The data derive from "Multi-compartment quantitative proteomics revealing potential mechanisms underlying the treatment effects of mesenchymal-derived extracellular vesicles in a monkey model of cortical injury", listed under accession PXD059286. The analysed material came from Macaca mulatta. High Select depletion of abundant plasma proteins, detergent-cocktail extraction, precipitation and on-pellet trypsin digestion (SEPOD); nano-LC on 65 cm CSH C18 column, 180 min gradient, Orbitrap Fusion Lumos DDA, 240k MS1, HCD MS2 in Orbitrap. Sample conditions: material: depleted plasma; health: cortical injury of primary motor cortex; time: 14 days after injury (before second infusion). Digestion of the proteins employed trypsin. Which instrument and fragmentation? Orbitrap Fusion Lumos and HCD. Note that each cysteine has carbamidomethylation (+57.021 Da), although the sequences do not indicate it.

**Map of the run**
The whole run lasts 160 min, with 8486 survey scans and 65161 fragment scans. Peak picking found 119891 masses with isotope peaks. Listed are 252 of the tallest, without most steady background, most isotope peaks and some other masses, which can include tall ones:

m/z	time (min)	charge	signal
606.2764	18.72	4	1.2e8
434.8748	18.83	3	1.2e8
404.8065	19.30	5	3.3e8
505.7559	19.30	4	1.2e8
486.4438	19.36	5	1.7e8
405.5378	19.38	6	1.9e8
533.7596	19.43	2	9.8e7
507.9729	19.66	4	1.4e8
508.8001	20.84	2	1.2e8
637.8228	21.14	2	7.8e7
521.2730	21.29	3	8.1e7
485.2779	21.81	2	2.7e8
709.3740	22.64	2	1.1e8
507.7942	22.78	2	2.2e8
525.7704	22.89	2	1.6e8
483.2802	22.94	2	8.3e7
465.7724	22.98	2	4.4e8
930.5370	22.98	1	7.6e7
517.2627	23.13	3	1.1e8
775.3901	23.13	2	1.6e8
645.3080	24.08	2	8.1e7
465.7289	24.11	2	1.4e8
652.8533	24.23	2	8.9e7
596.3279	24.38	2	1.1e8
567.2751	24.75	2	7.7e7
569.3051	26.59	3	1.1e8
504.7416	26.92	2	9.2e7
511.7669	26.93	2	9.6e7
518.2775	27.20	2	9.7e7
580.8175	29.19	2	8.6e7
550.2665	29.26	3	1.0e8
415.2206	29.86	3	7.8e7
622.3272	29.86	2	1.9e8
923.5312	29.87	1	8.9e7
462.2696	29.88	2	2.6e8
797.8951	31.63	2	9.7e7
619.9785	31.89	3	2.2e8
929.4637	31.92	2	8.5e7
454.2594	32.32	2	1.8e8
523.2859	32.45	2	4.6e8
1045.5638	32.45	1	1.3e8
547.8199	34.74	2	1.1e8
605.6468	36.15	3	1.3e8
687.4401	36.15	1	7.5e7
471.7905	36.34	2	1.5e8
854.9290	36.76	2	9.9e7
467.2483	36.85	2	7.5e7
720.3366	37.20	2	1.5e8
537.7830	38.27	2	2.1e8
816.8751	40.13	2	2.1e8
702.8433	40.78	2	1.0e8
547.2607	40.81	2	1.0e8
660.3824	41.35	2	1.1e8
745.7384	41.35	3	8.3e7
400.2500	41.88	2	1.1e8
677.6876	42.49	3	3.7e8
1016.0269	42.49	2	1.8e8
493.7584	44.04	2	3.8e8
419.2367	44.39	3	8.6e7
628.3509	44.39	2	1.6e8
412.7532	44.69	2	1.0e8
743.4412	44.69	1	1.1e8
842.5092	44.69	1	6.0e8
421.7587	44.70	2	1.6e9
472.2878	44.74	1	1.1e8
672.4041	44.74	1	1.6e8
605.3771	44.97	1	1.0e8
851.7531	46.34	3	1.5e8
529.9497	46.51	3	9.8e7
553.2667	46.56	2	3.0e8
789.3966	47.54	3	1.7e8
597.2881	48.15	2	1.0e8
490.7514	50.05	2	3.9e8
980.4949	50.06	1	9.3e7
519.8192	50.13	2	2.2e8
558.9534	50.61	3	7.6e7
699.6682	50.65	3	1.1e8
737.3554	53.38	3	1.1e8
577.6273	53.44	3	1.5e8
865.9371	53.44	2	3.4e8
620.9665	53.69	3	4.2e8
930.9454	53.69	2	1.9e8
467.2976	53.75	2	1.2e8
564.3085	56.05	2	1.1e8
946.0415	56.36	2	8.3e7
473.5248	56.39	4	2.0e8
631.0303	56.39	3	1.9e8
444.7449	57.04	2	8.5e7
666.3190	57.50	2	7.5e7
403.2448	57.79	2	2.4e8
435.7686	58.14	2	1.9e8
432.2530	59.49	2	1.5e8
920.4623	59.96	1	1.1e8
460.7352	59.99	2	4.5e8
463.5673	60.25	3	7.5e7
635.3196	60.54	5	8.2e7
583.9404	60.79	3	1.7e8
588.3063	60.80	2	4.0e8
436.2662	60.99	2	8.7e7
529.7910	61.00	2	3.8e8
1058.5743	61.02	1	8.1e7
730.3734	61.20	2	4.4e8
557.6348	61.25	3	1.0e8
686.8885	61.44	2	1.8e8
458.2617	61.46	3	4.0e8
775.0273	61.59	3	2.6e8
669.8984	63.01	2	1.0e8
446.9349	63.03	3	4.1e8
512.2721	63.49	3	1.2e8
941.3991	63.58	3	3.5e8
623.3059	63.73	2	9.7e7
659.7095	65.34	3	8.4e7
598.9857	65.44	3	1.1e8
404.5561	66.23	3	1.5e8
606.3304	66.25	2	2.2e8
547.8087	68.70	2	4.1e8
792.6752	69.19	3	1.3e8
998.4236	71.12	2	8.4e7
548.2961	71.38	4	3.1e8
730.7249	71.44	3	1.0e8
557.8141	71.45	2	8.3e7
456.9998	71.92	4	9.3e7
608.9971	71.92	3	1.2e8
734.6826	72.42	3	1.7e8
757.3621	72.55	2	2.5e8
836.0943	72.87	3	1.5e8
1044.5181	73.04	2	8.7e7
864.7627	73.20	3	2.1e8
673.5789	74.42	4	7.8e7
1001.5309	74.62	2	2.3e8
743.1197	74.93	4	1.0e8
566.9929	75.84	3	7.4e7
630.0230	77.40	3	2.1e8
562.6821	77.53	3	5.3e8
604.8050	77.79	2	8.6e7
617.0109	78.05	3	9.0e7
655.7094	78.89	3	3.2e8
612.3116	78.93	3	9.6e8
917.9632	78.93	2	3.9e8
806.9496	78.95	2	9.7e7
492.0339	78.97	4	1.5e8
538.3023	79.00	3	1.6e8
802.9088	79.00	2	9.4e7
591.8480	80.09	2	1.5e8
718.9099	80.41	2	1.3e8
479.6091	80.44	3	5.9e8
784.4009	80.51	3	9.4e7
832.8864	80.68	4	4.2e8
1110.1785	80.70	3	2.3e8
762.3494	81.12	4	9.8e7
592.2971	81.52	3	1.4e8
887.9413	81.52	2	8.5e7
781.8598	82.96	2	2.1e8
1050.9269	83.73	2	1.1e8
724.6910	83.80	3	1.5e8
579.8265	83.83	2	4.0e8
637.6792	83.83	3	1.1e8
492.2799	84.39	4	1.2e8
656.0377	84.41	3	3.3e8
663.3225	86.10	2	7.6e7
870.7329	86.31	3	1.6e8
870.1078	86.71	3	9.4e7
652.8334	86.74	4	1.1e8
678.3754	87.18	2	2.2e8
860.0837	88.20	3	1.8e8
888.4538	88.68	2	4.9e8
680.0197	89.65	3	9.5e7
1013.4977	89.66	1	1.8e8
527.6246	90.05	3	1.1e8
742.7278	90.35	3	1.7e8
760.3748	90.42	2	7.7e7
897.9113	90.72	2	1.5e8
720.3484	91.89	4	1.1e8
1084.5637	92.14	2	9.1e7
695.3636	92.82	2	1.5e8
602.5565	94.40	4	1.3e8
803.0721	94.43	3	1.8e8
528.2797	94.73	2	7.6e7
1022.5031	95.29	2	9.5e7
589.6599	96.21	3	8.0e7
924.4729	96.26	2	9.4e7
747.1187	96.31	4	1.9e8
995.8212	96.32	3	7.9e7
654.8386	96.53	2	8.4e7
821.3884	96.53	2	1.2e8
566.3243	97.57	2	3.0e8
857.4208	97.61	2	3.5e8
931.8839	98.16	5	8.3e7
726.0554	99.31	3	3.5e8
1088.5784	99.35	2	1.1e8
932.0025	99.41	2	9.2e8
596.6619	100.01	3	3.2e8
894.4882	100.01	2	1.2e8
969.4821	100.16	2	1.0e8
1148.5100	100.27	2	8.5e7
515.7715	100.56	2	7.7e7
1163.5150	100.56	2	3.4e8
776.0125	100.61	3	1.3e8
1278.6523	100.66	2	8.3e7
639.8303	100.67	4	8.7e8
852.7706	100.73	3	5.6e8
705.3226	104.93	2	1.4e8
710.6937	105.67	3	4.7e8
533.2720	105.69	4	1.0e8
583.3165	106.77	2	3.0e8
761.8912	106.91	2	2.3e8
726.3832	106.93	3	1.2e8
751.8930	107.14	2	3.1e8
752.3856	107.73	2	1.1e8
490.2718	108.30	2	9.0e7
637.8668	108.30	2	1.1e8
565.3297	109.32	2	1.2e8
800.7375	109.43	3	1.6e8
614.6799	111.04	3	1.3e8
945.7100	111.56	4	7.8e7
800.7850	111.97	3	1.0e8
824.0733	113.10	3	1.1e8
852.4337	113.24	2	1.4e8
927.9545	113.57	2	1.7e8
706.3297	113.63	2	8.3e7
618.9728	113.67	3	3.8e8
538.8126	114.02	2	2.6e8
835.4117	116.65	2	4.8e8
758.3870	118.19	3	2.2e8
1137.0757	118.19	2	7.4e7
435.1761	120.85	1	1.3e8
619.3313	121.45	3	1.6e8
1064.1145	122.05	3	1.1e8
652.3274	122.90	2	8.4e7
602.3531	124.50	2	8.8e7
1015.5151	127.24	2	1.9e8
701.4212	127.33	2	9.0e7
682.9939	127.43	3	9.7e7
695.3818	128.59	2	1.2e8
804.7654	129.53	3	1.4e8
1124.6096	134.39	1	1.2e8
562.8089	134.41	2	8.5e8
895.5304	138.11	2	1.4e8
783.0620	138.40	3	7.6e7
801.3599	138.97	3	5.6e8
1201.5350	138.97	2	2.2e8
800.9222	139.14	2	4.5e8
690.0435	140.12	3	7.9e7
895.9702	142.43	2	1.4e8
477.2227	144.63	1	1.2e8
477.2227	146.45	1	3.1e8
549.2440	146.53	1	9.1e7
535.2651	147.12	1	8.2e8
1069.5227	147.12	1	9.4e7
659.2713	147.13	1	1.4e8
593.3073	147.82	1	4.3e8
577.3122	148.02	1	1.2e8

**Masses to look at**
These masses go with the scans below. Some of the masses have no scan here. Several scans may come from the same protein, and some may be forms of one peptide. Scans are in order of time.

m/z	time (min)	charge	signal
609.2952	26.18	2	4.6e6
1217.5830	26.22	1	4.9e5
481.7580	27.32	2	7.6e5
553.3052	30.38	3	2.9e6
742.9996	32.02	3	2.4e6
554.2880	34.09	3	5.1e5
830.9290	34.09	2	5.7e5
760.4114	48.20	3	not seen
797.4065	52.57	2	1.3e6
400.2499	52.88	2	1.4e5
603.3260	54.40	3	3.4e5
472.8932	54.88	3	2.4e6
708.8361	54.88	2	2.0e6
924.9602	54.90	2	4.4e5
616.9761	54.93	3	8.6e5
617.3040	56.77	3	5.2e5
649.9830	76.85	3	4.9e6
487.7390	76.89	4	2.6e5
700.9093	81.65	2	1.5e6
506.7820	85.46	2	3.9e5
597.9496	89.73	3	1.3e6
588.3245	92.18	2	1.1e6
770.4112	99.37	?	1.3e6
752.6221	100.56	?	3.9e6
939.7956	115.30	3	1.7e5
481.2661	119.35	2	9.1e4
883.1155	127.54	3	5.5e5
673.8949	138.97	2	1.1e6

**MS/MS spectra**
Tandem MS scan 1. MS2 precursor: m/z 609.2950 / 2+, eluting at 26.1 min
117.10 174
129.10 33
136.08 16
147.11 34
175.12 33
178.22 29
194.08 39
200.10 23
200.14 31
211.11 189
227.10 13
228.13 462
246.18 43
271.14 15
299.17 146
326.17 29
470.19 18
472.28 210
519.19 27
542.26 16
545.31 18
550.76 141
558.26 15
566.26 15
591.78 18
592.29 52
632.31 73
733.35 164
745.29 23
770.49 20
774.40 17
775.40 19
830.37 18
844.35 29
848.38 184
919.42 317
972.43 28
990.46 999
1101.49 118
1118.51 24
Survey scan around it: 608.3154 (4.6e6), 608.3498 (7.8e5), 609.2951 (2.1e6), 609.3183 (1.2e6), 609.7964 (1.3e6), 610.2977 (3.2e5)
Fragment annotation: 147.11 (y1 +K) | 246.18 (y2 +V) | 472.28 (y4 +PE) | 632.31 (y5 +C) | 733.35 (y6 +T) | 848.38 (y7 +D) | 919.42 (y8 +A) | 990.46 (y9 +A) | 1118.51 (y10 +Q) | 228.13 (b2 +VQ) | 299.17 (b3 +A) | 129.10 (y1-H2O) | 830.37 (y7-H2O) | 1101.49 (y10-NH3) | 550.76 (y10-H2O++) | 211.11 (b2-NH3) | 200.14 (a2) | 200.10 (QA internal) | 227.10 (PE internal) | 271.14 (QAA internal) | 326.17 (PEV internal)
Putative peptide: VQAADTCPEVK
Confidence: confident

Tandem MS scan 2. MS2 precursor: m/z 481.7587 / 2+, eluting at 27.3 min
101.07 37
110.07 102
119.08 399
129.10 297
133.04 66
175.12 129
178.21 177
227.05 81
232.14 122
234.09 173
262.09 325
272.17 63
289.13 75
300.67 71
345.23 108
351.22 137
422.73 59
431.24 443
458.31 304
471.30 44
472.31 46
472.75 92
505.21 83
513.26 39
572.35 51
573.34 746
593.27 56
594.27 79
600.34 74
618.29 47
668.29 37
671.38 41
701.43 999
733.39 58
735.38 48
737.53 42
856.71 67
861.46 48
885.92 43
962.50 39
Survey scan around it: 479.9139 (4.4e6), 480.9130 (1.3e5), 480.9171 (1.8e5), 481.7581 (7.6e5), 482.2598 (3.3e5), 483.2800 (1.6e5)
Fragment annotation: 175.12 (y1 +R) | 232.14 (y2 +G) | 345.23 (y3 +L) | 458.31 (y4 +L) | 573.34 (y5 +D) | 701.43 (y6 +K) | 351.22 (y6++) | 861.46 (y7 +C) | 431.24 (y7++) | 262.09 (b2 +TC) | 505.21 (b4 +KD) | 422.73 (y7-NH3++) | 234.09 (a2) | 472.75 (prec-H2O++) | 289.13 (CK internal) | 133.04 (Imm-C(cam))
Putative peptide: TCKDLLGR
Confidence: confident

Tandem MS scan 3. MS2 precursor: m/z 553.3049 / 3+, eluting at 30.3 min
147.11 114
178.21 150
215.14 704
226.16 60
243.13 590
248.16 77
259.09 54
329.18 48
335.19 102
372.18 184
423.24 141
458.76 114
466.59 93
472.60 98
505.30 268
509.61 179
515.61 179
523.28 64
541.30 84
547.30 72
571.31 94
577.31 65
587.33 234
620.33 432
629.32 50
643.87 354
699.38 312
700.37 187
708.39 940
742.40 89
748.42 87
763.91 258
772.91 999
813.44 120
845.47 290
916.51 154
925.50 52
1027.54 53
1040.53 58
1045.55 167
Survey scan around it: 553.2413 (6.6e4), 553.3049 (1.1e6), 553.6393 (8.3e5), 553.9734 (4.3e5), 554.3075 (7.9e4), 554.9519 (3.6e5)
Fragment annotation: 147.11 (y1 +K) | 248.16 (y2 +T) | 643.87 (y13++) | 708.39 (y14++ +E) | 772.91 (y15++ +E) | 515.61 (y15+++) | 243.13 (b2 +LE) | 372.18 (b3 +E) | 699.38 (y14-H2O++) | 763.91 (y15-H2O++) | 215.14 (a2) | 547.30 (prec-H2O+++) | 259.09 (EE internal) | 329.18 (GASL internal)
Putative peptide: LEEVGGASLAQLEITK
Confidence: fairly confident

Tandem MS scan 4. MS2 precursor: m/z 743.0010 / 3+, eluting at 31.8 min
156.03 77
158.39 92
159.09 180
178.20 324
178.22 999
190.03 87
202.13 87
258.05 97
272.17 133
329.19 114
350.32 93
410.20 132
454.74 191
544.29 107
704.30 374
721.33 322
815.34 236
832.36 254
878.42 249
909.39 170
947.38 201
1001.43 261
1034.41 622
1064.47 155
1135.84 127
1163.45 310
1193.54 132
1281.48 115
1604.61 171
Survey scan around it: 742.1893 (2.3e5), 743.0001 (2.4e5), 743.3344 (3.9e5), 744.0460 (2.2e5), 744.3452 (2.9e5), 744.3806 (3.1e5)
Fragment annotation: 272.17 (y2 +PR) | 329.19 (y3 +G) | 544.29 (y5 +NT) | 704.30 (y6 +C) | 832.36 (y7 +Q) | 947.38 (y8 +D) | 1034.41 (y9 +S) | 1163.45 (y10 +E) | 909.39 (y16++) | 1001.43 (y18++ +P(ox)A) | 410.20 (b5) | 878.42 (b10) | 1193.54 (b12 +WE) | 815.34 (y7-NH3) | 159.09 (Imm-W)
Putative peptide: AGPP(ox)APKGDAWESDQCNTGPR
Confidence: leaning

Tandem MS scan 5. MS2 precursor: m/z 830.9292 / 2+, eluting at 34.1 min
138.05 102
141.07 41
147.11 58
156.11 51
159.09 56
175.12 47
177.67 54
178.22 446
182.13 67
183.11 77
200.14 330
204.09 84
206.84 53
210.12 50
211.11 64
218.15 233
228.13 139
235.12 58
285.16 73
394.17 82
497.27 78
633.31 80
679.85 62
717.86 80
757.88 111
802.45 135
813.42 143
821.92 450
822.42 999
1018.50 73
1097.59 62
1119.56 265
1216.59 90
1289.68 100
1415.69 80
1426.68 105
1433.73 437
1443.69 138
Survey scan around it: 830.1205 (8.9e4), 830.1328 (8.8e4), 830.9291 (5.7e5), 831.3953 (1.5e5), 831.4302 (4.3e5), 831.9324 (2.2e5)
Fragment annotation: 147.11 (y1 +K) | 218.15 (y2 +A) | 802.45 (y7) | 1018.50 (y9 +TD) | 1119.56 (y10 +T) | 1289.68 (y12 +GI) | 1433.73 (y14 +GS) | 228.13 (b2 +QV) | 285.16 (b3 +G) | 1443.69 (b14) | 757.88 (b15++ +A) | 679.85 (y13-H2O++) | 1415.69 (y14-H2O) | 210.12 (b2-H2O) | 211.11 (b2-NH3) | 1426.68 (b14-NH3) | 200.14 (a2) | 821.92 (prec-H2O++) | 822.42 (prec-NH3++)
Putative peptide: QVGSGITTDRVEAEAK
Confidence: confident

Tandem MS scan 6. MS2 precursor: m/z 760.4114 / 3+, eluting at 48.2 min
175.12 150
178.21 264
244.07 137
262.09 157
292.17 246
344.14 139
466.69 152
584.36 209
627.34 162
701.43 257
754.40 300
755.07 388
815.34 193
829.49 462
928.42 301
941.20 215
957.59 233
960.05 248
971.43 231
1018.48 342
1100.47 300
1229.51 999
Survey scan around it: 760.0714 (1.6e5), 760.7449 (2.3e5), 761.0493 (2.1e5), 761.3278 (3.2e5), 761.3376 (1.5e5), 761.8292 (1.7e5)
Fragment annotation: 701.43 (y6) | 829.49 (y7 +Q) | 957.59 (y8 +K) | 584.36 (y10++ +PL) | 960.05 (y17++) | 262.09 (b2 +CT) | 815.34 (b7) | 928.42 (b8 +L) | 244.07 (b2-H2O) | 754.40 (prec-H2O+++)
Putative peptide: CTVTHTDLPSPLKQTISRPK
Confidence: fairly confident

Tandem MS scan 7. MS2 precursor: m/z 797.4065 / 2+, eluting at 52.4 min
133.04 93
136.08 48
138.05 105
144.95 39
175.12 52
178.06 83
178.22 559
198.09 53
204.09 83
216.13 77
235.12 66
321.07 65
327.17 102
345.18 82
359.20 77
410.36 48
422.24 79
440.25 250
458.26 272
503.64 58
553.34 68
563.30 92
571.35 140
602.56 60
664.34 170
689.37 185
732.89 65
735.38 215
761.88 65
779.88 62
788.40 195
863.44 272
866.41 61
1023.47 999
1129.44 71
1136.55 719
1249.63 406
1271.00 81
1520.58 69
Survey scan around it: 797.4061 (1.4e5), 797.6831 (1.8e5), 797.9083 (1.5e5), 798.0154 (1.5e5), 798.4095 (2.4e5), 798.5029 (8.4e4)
Fragment annotation: 175.12 (y1 +R) | 359.20 (y3 +SP) | 563.30 (y5 +GF) | 664.34 (y6 +T) | 735.38 (y7 +A) | 863.44 (y8 +Q) | 1023.47 (y9 +C) | 1136.55 (y10 +I) | 1249.63 (y11 +L) | 689.37 (y12++ +K) | 732.89 (y13++ +S) | 345.18 (b3 +ESK) | 458.26 (b4 +L) | 571.35 (b5 +I) | 327.17 (b3-H2O) | 440.25 (b4-H2O) | 553.34 (b5-H2O) | 788.40 (prec-H2O++) | 216.13 (SK internal) | 133.04 (Imm-C(cam))
Putative peptide: ESKLICQATGFSPR
Confidence: confident

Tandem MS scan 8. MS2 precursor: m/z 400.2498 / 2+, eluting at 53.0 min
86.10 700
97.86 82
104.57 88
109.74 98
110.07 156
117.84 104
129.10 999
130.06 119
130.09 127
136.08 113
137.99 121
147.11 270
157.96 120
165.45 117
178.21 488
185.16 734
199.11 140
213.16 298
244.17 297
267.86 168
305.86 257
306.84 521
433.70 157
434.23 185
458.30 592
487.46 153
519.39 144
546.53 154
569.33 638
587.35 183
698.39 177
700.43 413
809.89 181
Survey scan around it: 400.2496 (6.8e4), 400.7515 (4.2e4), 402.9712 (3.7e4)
Fragment annotation: 147.11 (y1 +K) | 458.30 (y4 +PTL) | 700.43 (y6 +LE) | 213.16 (b2 +VL) | 129.10 (y1-H2O) | 130.09 (y1-NH3) | 569.33 (y5-H2O) | 185.16 (a2) | 199.11 (PT internal) | 86.10 (Imm-L/I)
Putative peptide: VLEPTLK
Confidence: leaning

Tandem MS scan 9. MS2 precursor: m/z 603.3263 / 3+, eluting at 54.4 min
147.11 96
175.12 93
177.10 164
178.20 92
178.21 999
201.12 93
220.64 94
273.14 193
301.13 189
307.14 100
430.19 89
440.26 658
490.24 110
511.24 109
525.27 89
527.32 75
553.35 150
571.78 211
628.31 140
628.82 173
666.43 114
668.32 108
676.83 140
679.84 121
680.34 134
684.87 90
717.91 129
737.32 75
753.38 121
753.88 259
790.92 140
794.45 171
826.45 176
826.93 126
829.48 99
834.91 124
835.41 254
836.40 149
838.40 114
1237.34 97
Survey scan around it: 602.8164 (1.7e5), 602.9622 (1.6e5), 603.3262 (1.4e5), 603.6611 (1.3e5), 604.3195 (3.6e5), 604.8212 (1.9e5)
Fragment annotation: 175.12 (y1 +R) | 440.26 (y4 +PPA) | 220.64 (y4++) | 553.35 (y5 +L) | 666.43 (y6 +L) | 829.48 (y7 +Y) | 790.92 (y13++) | 826.45 (y14++ +A) | 668.32 (b6) | 490.24 (b9++ +PDV) | 571.78 (b10++ +Y) | 628.31 (b11++ +L) | 684.87 (b12++ +L)
Putative peptide: GVAM(ox)HRPDVYLLPPAR
Confidence: confident

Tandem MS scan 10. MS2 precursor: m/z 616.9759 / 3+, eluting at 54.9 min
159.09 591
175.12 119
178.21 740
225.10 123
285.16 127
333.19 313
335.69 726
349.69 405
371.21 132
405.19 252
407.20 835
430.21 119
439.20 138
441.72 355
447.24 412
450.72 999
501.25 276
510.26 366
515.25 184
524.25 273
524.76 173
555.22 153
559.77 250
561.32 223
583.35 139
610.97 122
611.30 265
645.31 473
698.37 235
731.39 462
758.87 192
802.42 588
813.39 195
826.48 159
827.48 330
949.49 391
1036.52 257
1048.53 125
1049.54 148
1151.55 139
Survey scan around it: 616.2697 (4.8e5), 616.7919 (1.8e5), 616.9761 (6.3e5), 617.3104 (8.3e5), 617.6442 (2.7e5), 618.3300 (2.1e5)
Fragment annotation: 333.19 (y2 +WK) | 447.24 (y3 +N) | 731.39 (y6 +NGI) | 802.42 (y7 +A) | 949.49 (y8 +F) | 1036.52 (y9 +S) | 1151.55 (y10 +D) | 561.32 (b5) | 698.37 (b6 +H) | 349.69 (b6++) | 407.20 (b7++ +D) | 450.72 (b8++ +S) | 524.25 (b9++ +F) | 559.77 (b10++ +A) | 645.31 (b12++ +NG) | 758.87 (b14++ +IN) | 430.21 (y3-NH3) | 510.26 (y9-NH3++) | 441.72 (b8-H2O++) | 515.25 (b9-H2O++) | 610.97 (prec-H2O+++) | 611.30 (prec-NH3+++) | 285.16 (NGI internal) | 159.09 (Imm-W)
Putative peptide: YLRGAHDSFANGINWK
Confidence: confident

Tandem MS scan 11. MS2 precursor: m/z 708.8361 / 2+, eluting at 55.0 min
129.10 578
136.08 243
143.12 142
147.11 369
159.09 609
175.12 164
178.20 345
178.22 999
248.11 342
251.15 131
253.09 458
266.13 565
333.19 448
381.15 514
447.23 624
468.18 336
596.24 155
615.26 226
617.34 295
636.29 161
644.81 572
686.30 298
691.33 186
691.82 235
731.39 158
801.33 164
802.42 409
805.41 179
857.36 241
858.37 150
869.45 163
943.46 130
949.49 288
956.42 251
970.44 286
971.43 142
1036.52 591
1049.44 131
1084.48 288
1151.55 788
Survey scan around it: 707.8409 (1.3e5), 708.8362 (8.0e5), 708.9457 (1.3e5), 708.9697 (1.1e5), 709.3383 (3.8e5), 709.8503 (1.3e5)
Relative to scan 10, the neutral mass is about 432.25 Da lighter. The peaks in common include that scan's y2, y3, y6, y7, y8, y9 and y10. Shifted by that mass: that scan's b6 to 266.13 (b3 here).
Fragment annotation: 147.11 (y1 +K) | 333.19 (y2 +W) | 447.23 (y3 +N) | 617.34 (y5 +GI) | 731.39 (y6 +N) | 802.42 (y7 +A) | 949.49 (y8 +F) | 1036.52 (y9 +S) | 1151.55 (y10 +D) | 644.81 (y11++ +H) | 266.13 (b3 +GAH) | 381.15 (b4 +D) | 468.18 (b5 +S) | 615.26 (b6 +F) | 686.30 (b7 +A) | 857.36 (b9 +NG) | 970.44 (b10 +I) | 1084.48 (b11 +N) | 129.10 (y1-H2O) | 636.29 (y11-NH3++) | 248.11 (b3-H2O) | 253.09 (HD internal) | 159.09 (Imm-W)
Putative peptide: GAHDSFANGINWK
Confidence: confident

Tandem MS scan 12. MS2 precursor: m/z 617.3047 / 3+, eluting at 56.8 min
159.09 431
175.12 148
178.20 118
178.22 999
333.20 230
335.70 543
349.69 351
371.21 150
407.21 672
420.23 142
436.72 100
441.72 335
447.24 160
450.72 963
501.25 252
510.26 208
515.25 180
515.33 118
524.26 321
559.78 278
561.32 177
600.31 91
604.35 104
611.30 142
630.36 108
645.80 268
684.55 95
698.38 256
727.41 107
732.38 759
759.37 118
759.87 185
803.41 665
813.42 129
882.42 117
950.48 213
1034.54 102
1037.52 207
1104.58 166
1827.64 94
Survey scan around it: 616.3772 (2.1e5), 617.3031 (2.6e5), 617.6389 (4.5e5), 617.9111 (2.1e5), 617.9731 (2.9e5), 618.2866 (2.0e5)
Compared with scan 10, the neutral mass is about 0.99 Da heavier. Shared peaks include scan 10's b6, b6++, b7++, b8++, b9++, b10++, y2 and y3. Shifted by that mass, divided by the ion's charge: that scan's b12++ to 645.80, b14++ to 759.37, y6 to 732.38, y7 to 803.41, y8 to 950.48.
Fragment annotation: 333.20 (y2 +WK) | 447.24 (y3 +N) | 732.38 (y6 +N(deam)GI) | 803.41 (y7 +A) | 950.48 (y8 +F) | 1037.52 (y9 +S) | 561.32 (b5) | 698.38 (b6 +H) | 349.69 (b6++) | 813.42 (b7 +D) | 407.21 (b7++) | 450.72 (b8++ +S) | 524.26 (b9++ +F) | 559.78 (b10++ +A) | 645.80 (b12++ +N(deam)G) | 759.37 (b14++ +IN) | 510.26 (y9-H2O++) | 882.42 (b8-H2O) | 441.72 (b8-H2O++) | 515.25 (b9-H2O++) | 611.30 (prec-H2O+++) | 159.09 (Imm-W) | 759.87 (b14++ isotope)
Putative peptide: YLRGAHDSFAN(deam)GINWK
Confidence: fairly confident

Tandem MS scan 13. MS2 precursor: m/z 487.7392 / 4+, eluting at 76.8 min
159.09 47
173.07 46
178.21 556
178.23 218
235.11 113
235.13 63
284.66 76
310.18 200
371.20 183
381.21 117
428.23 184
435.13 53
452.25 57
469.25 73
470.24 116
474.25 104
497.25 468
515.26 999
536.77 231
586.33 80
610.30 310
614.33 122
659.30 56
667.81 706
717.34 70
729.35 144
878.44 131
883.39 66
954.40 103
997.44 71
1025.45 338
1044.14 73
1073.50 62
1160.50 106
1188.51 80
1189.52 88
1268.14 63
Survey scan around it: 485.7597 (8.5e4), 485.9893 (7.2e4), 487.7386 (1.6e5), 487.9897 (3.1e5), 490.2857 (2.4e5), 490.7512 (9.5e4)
Fragment annotation: 310.18 (y2 +YK) | 381.21 (y3 +A) | 452.25 (y4 +A) | 536.77 (y8++) | 610.30 (y9++ +F) | 667.81 (y10++ +D) | 717.34 (y11++ +V) | 371.20 (b3 +RVD) | 428.23 (b4 +G) | 515.26 (b5 +S) | 614.33 (b6 +V) | 729.35 (b7 +D) | 659.30 (y10-NH3++) | 497.25 (b5-H2O) | 586.33 (a6) | 235.11 (AY internal) | 159.09 (Imm-W)
Putative peptide: RVDGSVDFYRDWAAYK
Confidence: confident

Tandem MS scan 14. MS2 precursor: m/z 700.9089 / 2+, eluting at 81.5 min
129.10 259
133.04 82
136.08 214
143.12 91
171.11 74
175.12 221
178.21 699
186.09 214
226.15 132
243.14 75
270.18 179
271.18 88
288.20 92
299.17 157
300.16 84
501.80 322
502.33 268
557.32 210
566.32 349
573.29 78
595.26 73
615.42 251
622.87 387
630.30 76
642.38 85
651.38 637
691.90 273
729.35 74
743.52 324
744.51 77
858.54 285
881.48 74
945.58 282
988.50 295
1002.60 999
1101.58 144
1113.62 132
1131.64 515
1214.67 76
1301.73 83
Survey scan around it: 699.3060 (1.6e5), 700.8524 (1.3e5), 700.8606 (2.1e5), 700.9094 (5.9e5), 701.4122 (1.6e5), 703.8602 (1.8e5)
Fragment annotation: 175.12 (y1 +R) | 288.20 (y2 +L) | 502.33 (y4 +TI) | 615.42 (y5 +L) | 743.52 (y6 +K) | 858.54 (y7 +D) | 945.58 (y8 +S) | 1002.60 (y9 +G) | 501.80 (y9++) | 1131.64 (y10 +E) | 566.32 (y10++) | 622.87 (y11++ +L) | 1301.73 (y12 +G) | 651.38 (y12++) | 270.18 (b3 +VGL) | 1113.62 (b11) | 557.32 (b11++) | 271.18 (y2-NH3) | 642.38 (y12-H2O++) | 881.48 (b9-H2O) | 129.10 (a2) | 691.90 (prec-H2O++) | 143.12 (GL-CO internal) | 171.11 (GL internal) | 243.14 (LE internal) | 300.16 (GLE internal)
Putative peptide: VGLEGSDKLTILR
Confidence: confident

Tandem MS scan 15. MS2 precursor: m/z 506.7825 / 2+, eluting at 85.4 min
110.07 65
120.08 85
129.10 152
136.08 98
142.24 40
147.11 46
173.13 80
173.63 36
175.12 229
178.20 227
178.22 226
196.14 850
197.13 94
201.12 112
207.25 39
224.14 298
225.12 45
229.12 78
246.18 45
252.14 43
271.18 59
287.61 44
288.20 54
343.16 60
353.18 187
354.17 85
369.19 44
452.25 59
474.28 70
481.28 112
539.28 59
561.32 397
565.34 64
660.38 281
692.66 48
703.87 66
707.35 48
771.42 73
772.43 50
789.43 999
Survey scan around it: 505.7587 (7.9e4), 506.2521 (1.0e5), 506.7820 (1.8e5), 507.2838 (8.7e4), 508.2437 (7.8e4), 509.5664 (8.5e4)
Fragment annotation: 175.12 (y1 +R) | 288.20 (y2 +L) | 474.28 (y3 +W) | 561.32 (y4 +S) | 660.38 (y5 +V) | 771.42 (y6 +E(-h2o)) | 353.18 (b3 +QIE(-h2o)) | 452.25 (b4 +V) | 539.28 (b5 +S) | 271.18 (y2-NH3) | 224.14 (b2-H2O) | 225.12 (b2-NH3) | 707.35 (b6-H2O)
Putative peptide: QIE(-h2o)VSWLR
Confidence: leaning

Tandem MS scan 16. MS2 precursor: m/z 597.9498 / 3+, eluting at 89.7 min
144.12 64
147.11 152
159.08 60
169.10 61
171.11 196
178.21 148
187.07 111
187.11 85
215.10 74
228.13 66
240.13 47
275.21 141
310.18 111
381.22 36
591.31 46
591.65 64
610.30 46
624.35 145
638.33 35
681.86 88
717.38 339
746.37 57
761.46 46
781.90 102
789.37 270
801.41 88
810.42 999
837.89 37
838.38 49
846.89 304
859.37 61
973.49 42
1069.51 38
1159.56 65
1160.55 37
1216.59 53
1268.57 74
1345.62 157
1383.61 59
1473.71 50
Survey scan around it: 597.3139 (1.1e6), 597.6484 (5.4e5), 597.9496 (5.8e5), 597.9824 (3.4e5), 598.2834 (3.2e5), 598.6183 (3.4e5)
Against scan 13, this peptide measures about 156.10 Da lighter. Shared peaks include scan 13's y2, y3 and y9++. Moved by the same mass: scan 13's b3 to 215.10 (b2 here).
Fragment annotation: 147.11 (y1 +K) | 310.18 (y2 +Y) | 381.22 (y3 +A) | 638.33 (y5 +WA) | 610.30 (y9++) | 789.37 (y13++) | 846.89 (y14++ +D) | 215.10 (b2 +VD) | 837.89 (y14-H2O++) | 838.38 (y14-NH3++) | 187.11 (a2)
Putative peptide: VDGSVDFYRDWAAYK
Confidence: confident

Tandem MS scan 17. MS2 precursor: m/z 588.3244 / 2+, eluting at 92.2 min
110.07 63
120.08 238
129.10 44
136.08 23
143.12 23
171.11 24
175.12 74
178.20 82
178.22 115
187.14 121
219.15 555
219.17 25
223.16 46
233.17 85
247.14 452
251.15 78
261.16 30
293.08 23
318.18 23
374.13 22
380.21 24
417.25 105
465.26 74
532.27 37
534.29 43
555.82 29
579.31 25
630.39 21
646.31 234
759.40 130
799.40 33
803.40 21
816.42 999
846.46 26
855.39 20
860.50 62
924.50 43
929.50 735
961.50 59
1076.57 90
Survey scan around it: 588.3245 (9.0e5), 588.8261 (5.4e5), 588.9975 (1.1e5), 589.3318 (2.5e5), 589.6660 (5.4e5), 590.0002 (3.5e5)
Fragment annotation: 175.12 (y1 +R) | 532.27 (y4 +DLE) | 646.31 (y5 +N) | 816.42 (y7 +GI) | 929.50 (y8 +I) | 465.26 (y8++) | 1076.57 (y9 +F) | 247.14 (b2 +VF) | 417.25 (b4 +IG) | 759.40 (b7 +IND) | 799.40 (y7-NH3) | 219.15 (a2) | 143.12 (IG-CO internal) | 171.11 (IG internal) | 233.17 (FI-CO internal) | 261.16 (FI internal) | 318.18 (FIG internal) | 120.08 (Imm-F)
Putative peptide: VFIGINDLER
Confidence: confident

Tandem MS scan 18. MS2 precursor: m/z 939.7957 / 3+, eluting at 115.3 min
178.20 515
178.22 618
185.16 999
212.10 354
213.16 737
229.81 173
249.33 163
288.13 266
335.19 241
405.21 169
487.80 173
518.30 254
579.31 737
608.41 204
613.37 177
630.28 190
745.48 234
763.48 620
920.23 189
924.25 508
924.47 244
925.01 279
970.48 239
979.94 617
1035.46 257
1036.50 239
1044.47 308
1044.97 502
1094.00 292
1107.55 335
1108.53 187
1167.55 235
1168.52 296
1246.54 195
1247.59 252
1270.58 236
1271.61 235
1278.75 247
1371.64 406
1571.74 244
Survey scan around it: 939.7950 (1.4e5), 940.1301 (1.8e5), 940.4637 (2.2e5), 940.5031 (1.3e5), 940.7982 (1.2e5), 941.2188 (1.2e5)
Fragment annotation: 335.19 (y3 +STK) | 579.31 (y5 +PF) | 970.48 (y8 +NNY) | 1270.58 (y10 +YH) | 1371.64 (y11 +T) | 1571.74 (y13 +SL) | 979.94 (y18++) | 1044.47 (y19++ +E) | 1094.00 (y20++ +V) | 1167.55 (y21++ +F) | 213.16 (b2 +LV) | 924.47 (b18++) | 1035.46 (y19-H2O++) | 613.37 (b6-H2O) | 185.16 (a2) | 405.21 (GTFV internal) | 1044.97 (y19++ isotope)
Putative peptide: LVLGTFVEGSAGDSLTYHNNYPFSTK
Confidence: fairly confident

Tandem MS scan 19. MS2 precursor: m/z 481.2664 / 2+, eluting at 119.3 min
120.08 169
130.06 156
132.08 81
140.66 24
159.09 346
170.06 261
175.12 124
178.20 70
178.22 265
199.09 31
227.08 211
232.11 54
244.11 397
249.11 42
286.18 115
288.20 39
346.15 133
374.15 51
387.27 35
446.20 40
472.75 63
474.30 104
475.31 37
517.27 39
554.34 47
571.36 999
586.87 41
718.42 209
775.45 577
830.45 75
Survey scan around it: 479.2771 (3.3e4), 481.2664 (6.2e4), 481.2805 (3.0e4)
Fragment annotation: 175.12 (y1 +R) | 288.20 (y2 +L) | 387.27 (y3 +V) | 474.30 (y4 +S) | 571.36 (y5 +P) | 286.18 (y5++) | 718.42 (y6 +F) | 775.45 (y7 +G) | 244.11 (b2 +WG) | 554.34 (y5-NH3) | 472.75 (prec-NH3++) | 120.08 (Imm-F) | 159.09 (Imm-W)
Putative peptide: WGFPSVLR
Confidence: confident

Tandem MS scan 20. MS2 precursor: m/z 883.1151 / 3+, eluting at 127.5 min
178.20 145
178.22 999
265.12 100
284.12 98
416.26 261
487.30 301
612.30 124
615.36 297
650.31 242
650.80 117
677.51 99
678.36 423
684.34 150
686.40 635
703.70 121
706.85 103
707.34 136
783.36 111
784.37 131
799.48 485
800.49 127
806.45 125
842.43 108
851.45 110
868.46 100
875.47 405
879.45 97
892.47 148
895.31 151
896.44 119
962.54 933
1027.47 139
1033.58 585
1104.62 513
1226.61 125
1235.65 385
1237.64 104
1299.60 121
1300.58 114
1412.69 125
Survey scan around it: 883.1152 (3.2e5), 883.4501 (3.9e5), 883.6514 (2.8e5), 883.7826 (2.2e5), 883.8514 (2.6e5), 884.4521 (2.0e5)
Fragment annotation: 416.26 (y4) | 487.30 (y5 +A) | 615.36 (y6 +Q) | 686.40 (y7 +A) | 799.48 (y8 +L) | 962.54 (y9 +Y) | 1033.58 (y10 +A) | 1104.62 (y11 +A) | 1235.65 (y12 +M) | 1299.60 (b14) | 650.31 (b14++) | 1412.69 (b15 +L) | 706.85 (b15++) | 707.34 (b15++ isotope)
Putative peptide: GGTLGMPKDEAANGLMAAYLAQAGLAR
Confidence: fairly confident

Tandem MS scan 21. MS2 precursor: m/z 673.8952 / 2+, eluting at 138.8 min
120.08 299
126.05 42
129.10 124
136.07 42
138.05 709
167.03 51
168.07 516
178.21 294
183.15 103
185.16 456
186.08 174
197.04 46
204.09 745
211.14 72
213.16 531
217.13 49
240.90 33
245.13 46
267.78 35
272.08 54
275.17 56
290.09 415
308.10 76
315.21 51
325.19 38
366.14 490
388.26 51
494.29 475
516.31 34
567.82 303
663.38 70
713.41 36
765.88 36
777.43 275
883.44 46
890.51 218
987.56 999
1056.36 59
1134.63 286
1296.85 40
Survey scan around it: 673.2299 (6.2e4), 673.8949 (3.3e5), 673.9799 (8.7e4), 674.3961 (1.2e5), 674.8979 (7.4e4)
Fragment annotation: 275.17 (y3 +GAK) | 388.26 (y4 +L) | 516.31 (y5 +Q) | 663.38 (y6 +F) | 777.43 (y7 +N) | 890.51 (y8 +L) | 987.56 (y9 +P) | 494.29 (y9++) | 1134.63 (y10 +F) | 567.82 (y10++) | 213.16 (b2 +VL) | 129.10 (y1-H2O) | 185.16 (a2) | 183.15 (PL-CO internal) | 211.14 (PL internal) | 217.13 (FP-CO internal) | 245.13 (FP internal) | 325.19 (PLN internal) | 120.08 (Imm-F)
Putative peptide: VLFPLNFQLGAK
Confidence: confident

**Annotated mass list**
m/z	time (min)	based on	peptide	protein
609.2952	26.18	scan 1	VQAADTCPEVK	a variant or close relative of Ficolin 2 (A0A5F8AQE9)
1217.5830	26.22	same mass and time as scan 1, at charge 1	VQAADTCPEVK	a variant or close relative of Ficolin 2 (A0A5F8AQE9)
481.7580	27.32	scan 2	TCKDLLGR	Ficolin 2 (A0A5F8AQE9)
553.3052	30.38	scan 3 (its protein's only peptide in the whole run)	LEEVGGASLAQLEITK	Myosin heavy chain 15 (G7MK41) (rests on one peptide)
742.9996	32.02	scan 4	AGPP(ox)APKGDAWESDQCNTGPR (uncertain)	Ficolin 2 (A0A5F8AQE9), if the peptide is right
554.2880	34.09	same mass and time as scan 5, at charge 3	QVGSGITTDRVEAEAK	Ig-like domain-containing protein (G7MWV9)
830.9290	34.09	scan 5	QVGSGITTDRVEAEAK	Ig-like domain-containing protein (G7MWV9)
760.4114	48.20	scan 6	CTVTHTDLPSPLKQTISRPK	Ig-like domain-containing protein (G7MWV9)
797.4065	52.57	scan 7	ESKLICQATGFSPR	Ig-like domain-containing protein (G7MWV9)
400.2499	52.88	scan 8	VLEPTLK (uncertain)	Vitamin D-binding protein (G7MT44), if the peptide is right
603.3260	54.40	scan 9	GVAM(ox)HRPDVYLLPPAR	Ig-like domain-containing protein (G7MWV9)
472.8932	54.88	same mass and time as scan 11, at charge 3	GAHDSFANGINWK	Ficolin 2 (A0A5F8AQE9)
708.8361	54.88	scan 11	GAHDSFANGINWK	Ficolin 2 (A0A5F8AQE9)
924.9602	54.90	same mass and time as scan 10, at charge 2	YLRGAHDSFANGINWK	Ficolin 2 (A0A5F8AQE9)
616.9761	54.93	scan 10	YLRGAHDSFANGINWK	Ficolin 2 (A0A5F8AQE9)
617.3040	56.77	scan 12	YLRGAHDSFAN(deam)GINWK	Ficolin 2 (A0A5F8AQE9)
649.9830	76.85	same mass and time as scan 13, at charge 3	RVDGSVDFYRDWAAYK	Ficolin 2 (A0A5F8AQE9)
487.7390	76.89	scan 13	RVDGSVDFYRDWAAYK	Ficolin 2 (A0A5F8AQE9)
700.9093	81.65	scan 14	VGLEGSDKLTILR	Ficolin 2 (A0A5F8AQE9)
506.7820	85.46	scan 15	QIE(-h2o)VSWLR (uncertain)	Ig-like domain-containing protein (G7MWV9), if the peptide is right
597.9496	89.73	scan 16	VDGSVDFYRDWAAYK	Ficolin 2 (A0A5F8AQE9)
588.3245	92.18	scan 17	VFIGINDLER	COLEC11
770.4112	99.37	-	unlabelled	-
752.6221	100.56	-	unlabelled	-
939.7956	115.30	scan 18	LVLGTFVEGSAGDSLTYHNNYPFSTK	a variant or close relative of Ficolin 2 (A0A5F8AQE9)
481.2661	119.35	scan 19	WGFPSVLR	Ig-like domain-containing protein (G7MWV9)
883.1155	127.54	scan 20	GGTLGMPKDEAANGLMAAYLAQAGLAR	COLEC11
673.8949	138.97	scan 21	VLFPLNFQLGAK	Complement C3b/C4b receptor 1 like (F7GSR8)

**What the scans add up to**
- Scans 1, 2, 10, 11, 12, 13, 14, 16 and 18: 8 peptides of Ficolin 2 (LOC100427524, A0A5F8AQE9) or of its close relatives. Scan 4 may belong here too.
- Scans 5, 6, 7, 9 and 19: 5 peptides of Ig-like domain-containing protein (EGK_18625, G7MWV9). These scans cover residues 201-208, 276-289, 301-316 and 450-485 of its 600 residues. Scan 15 may belong here too.
- Scans 17 and 20: 2 peptides of Collectin-11 (COLEC11, I0FLE9). These scans cover residues 174-210 of its 271 residues.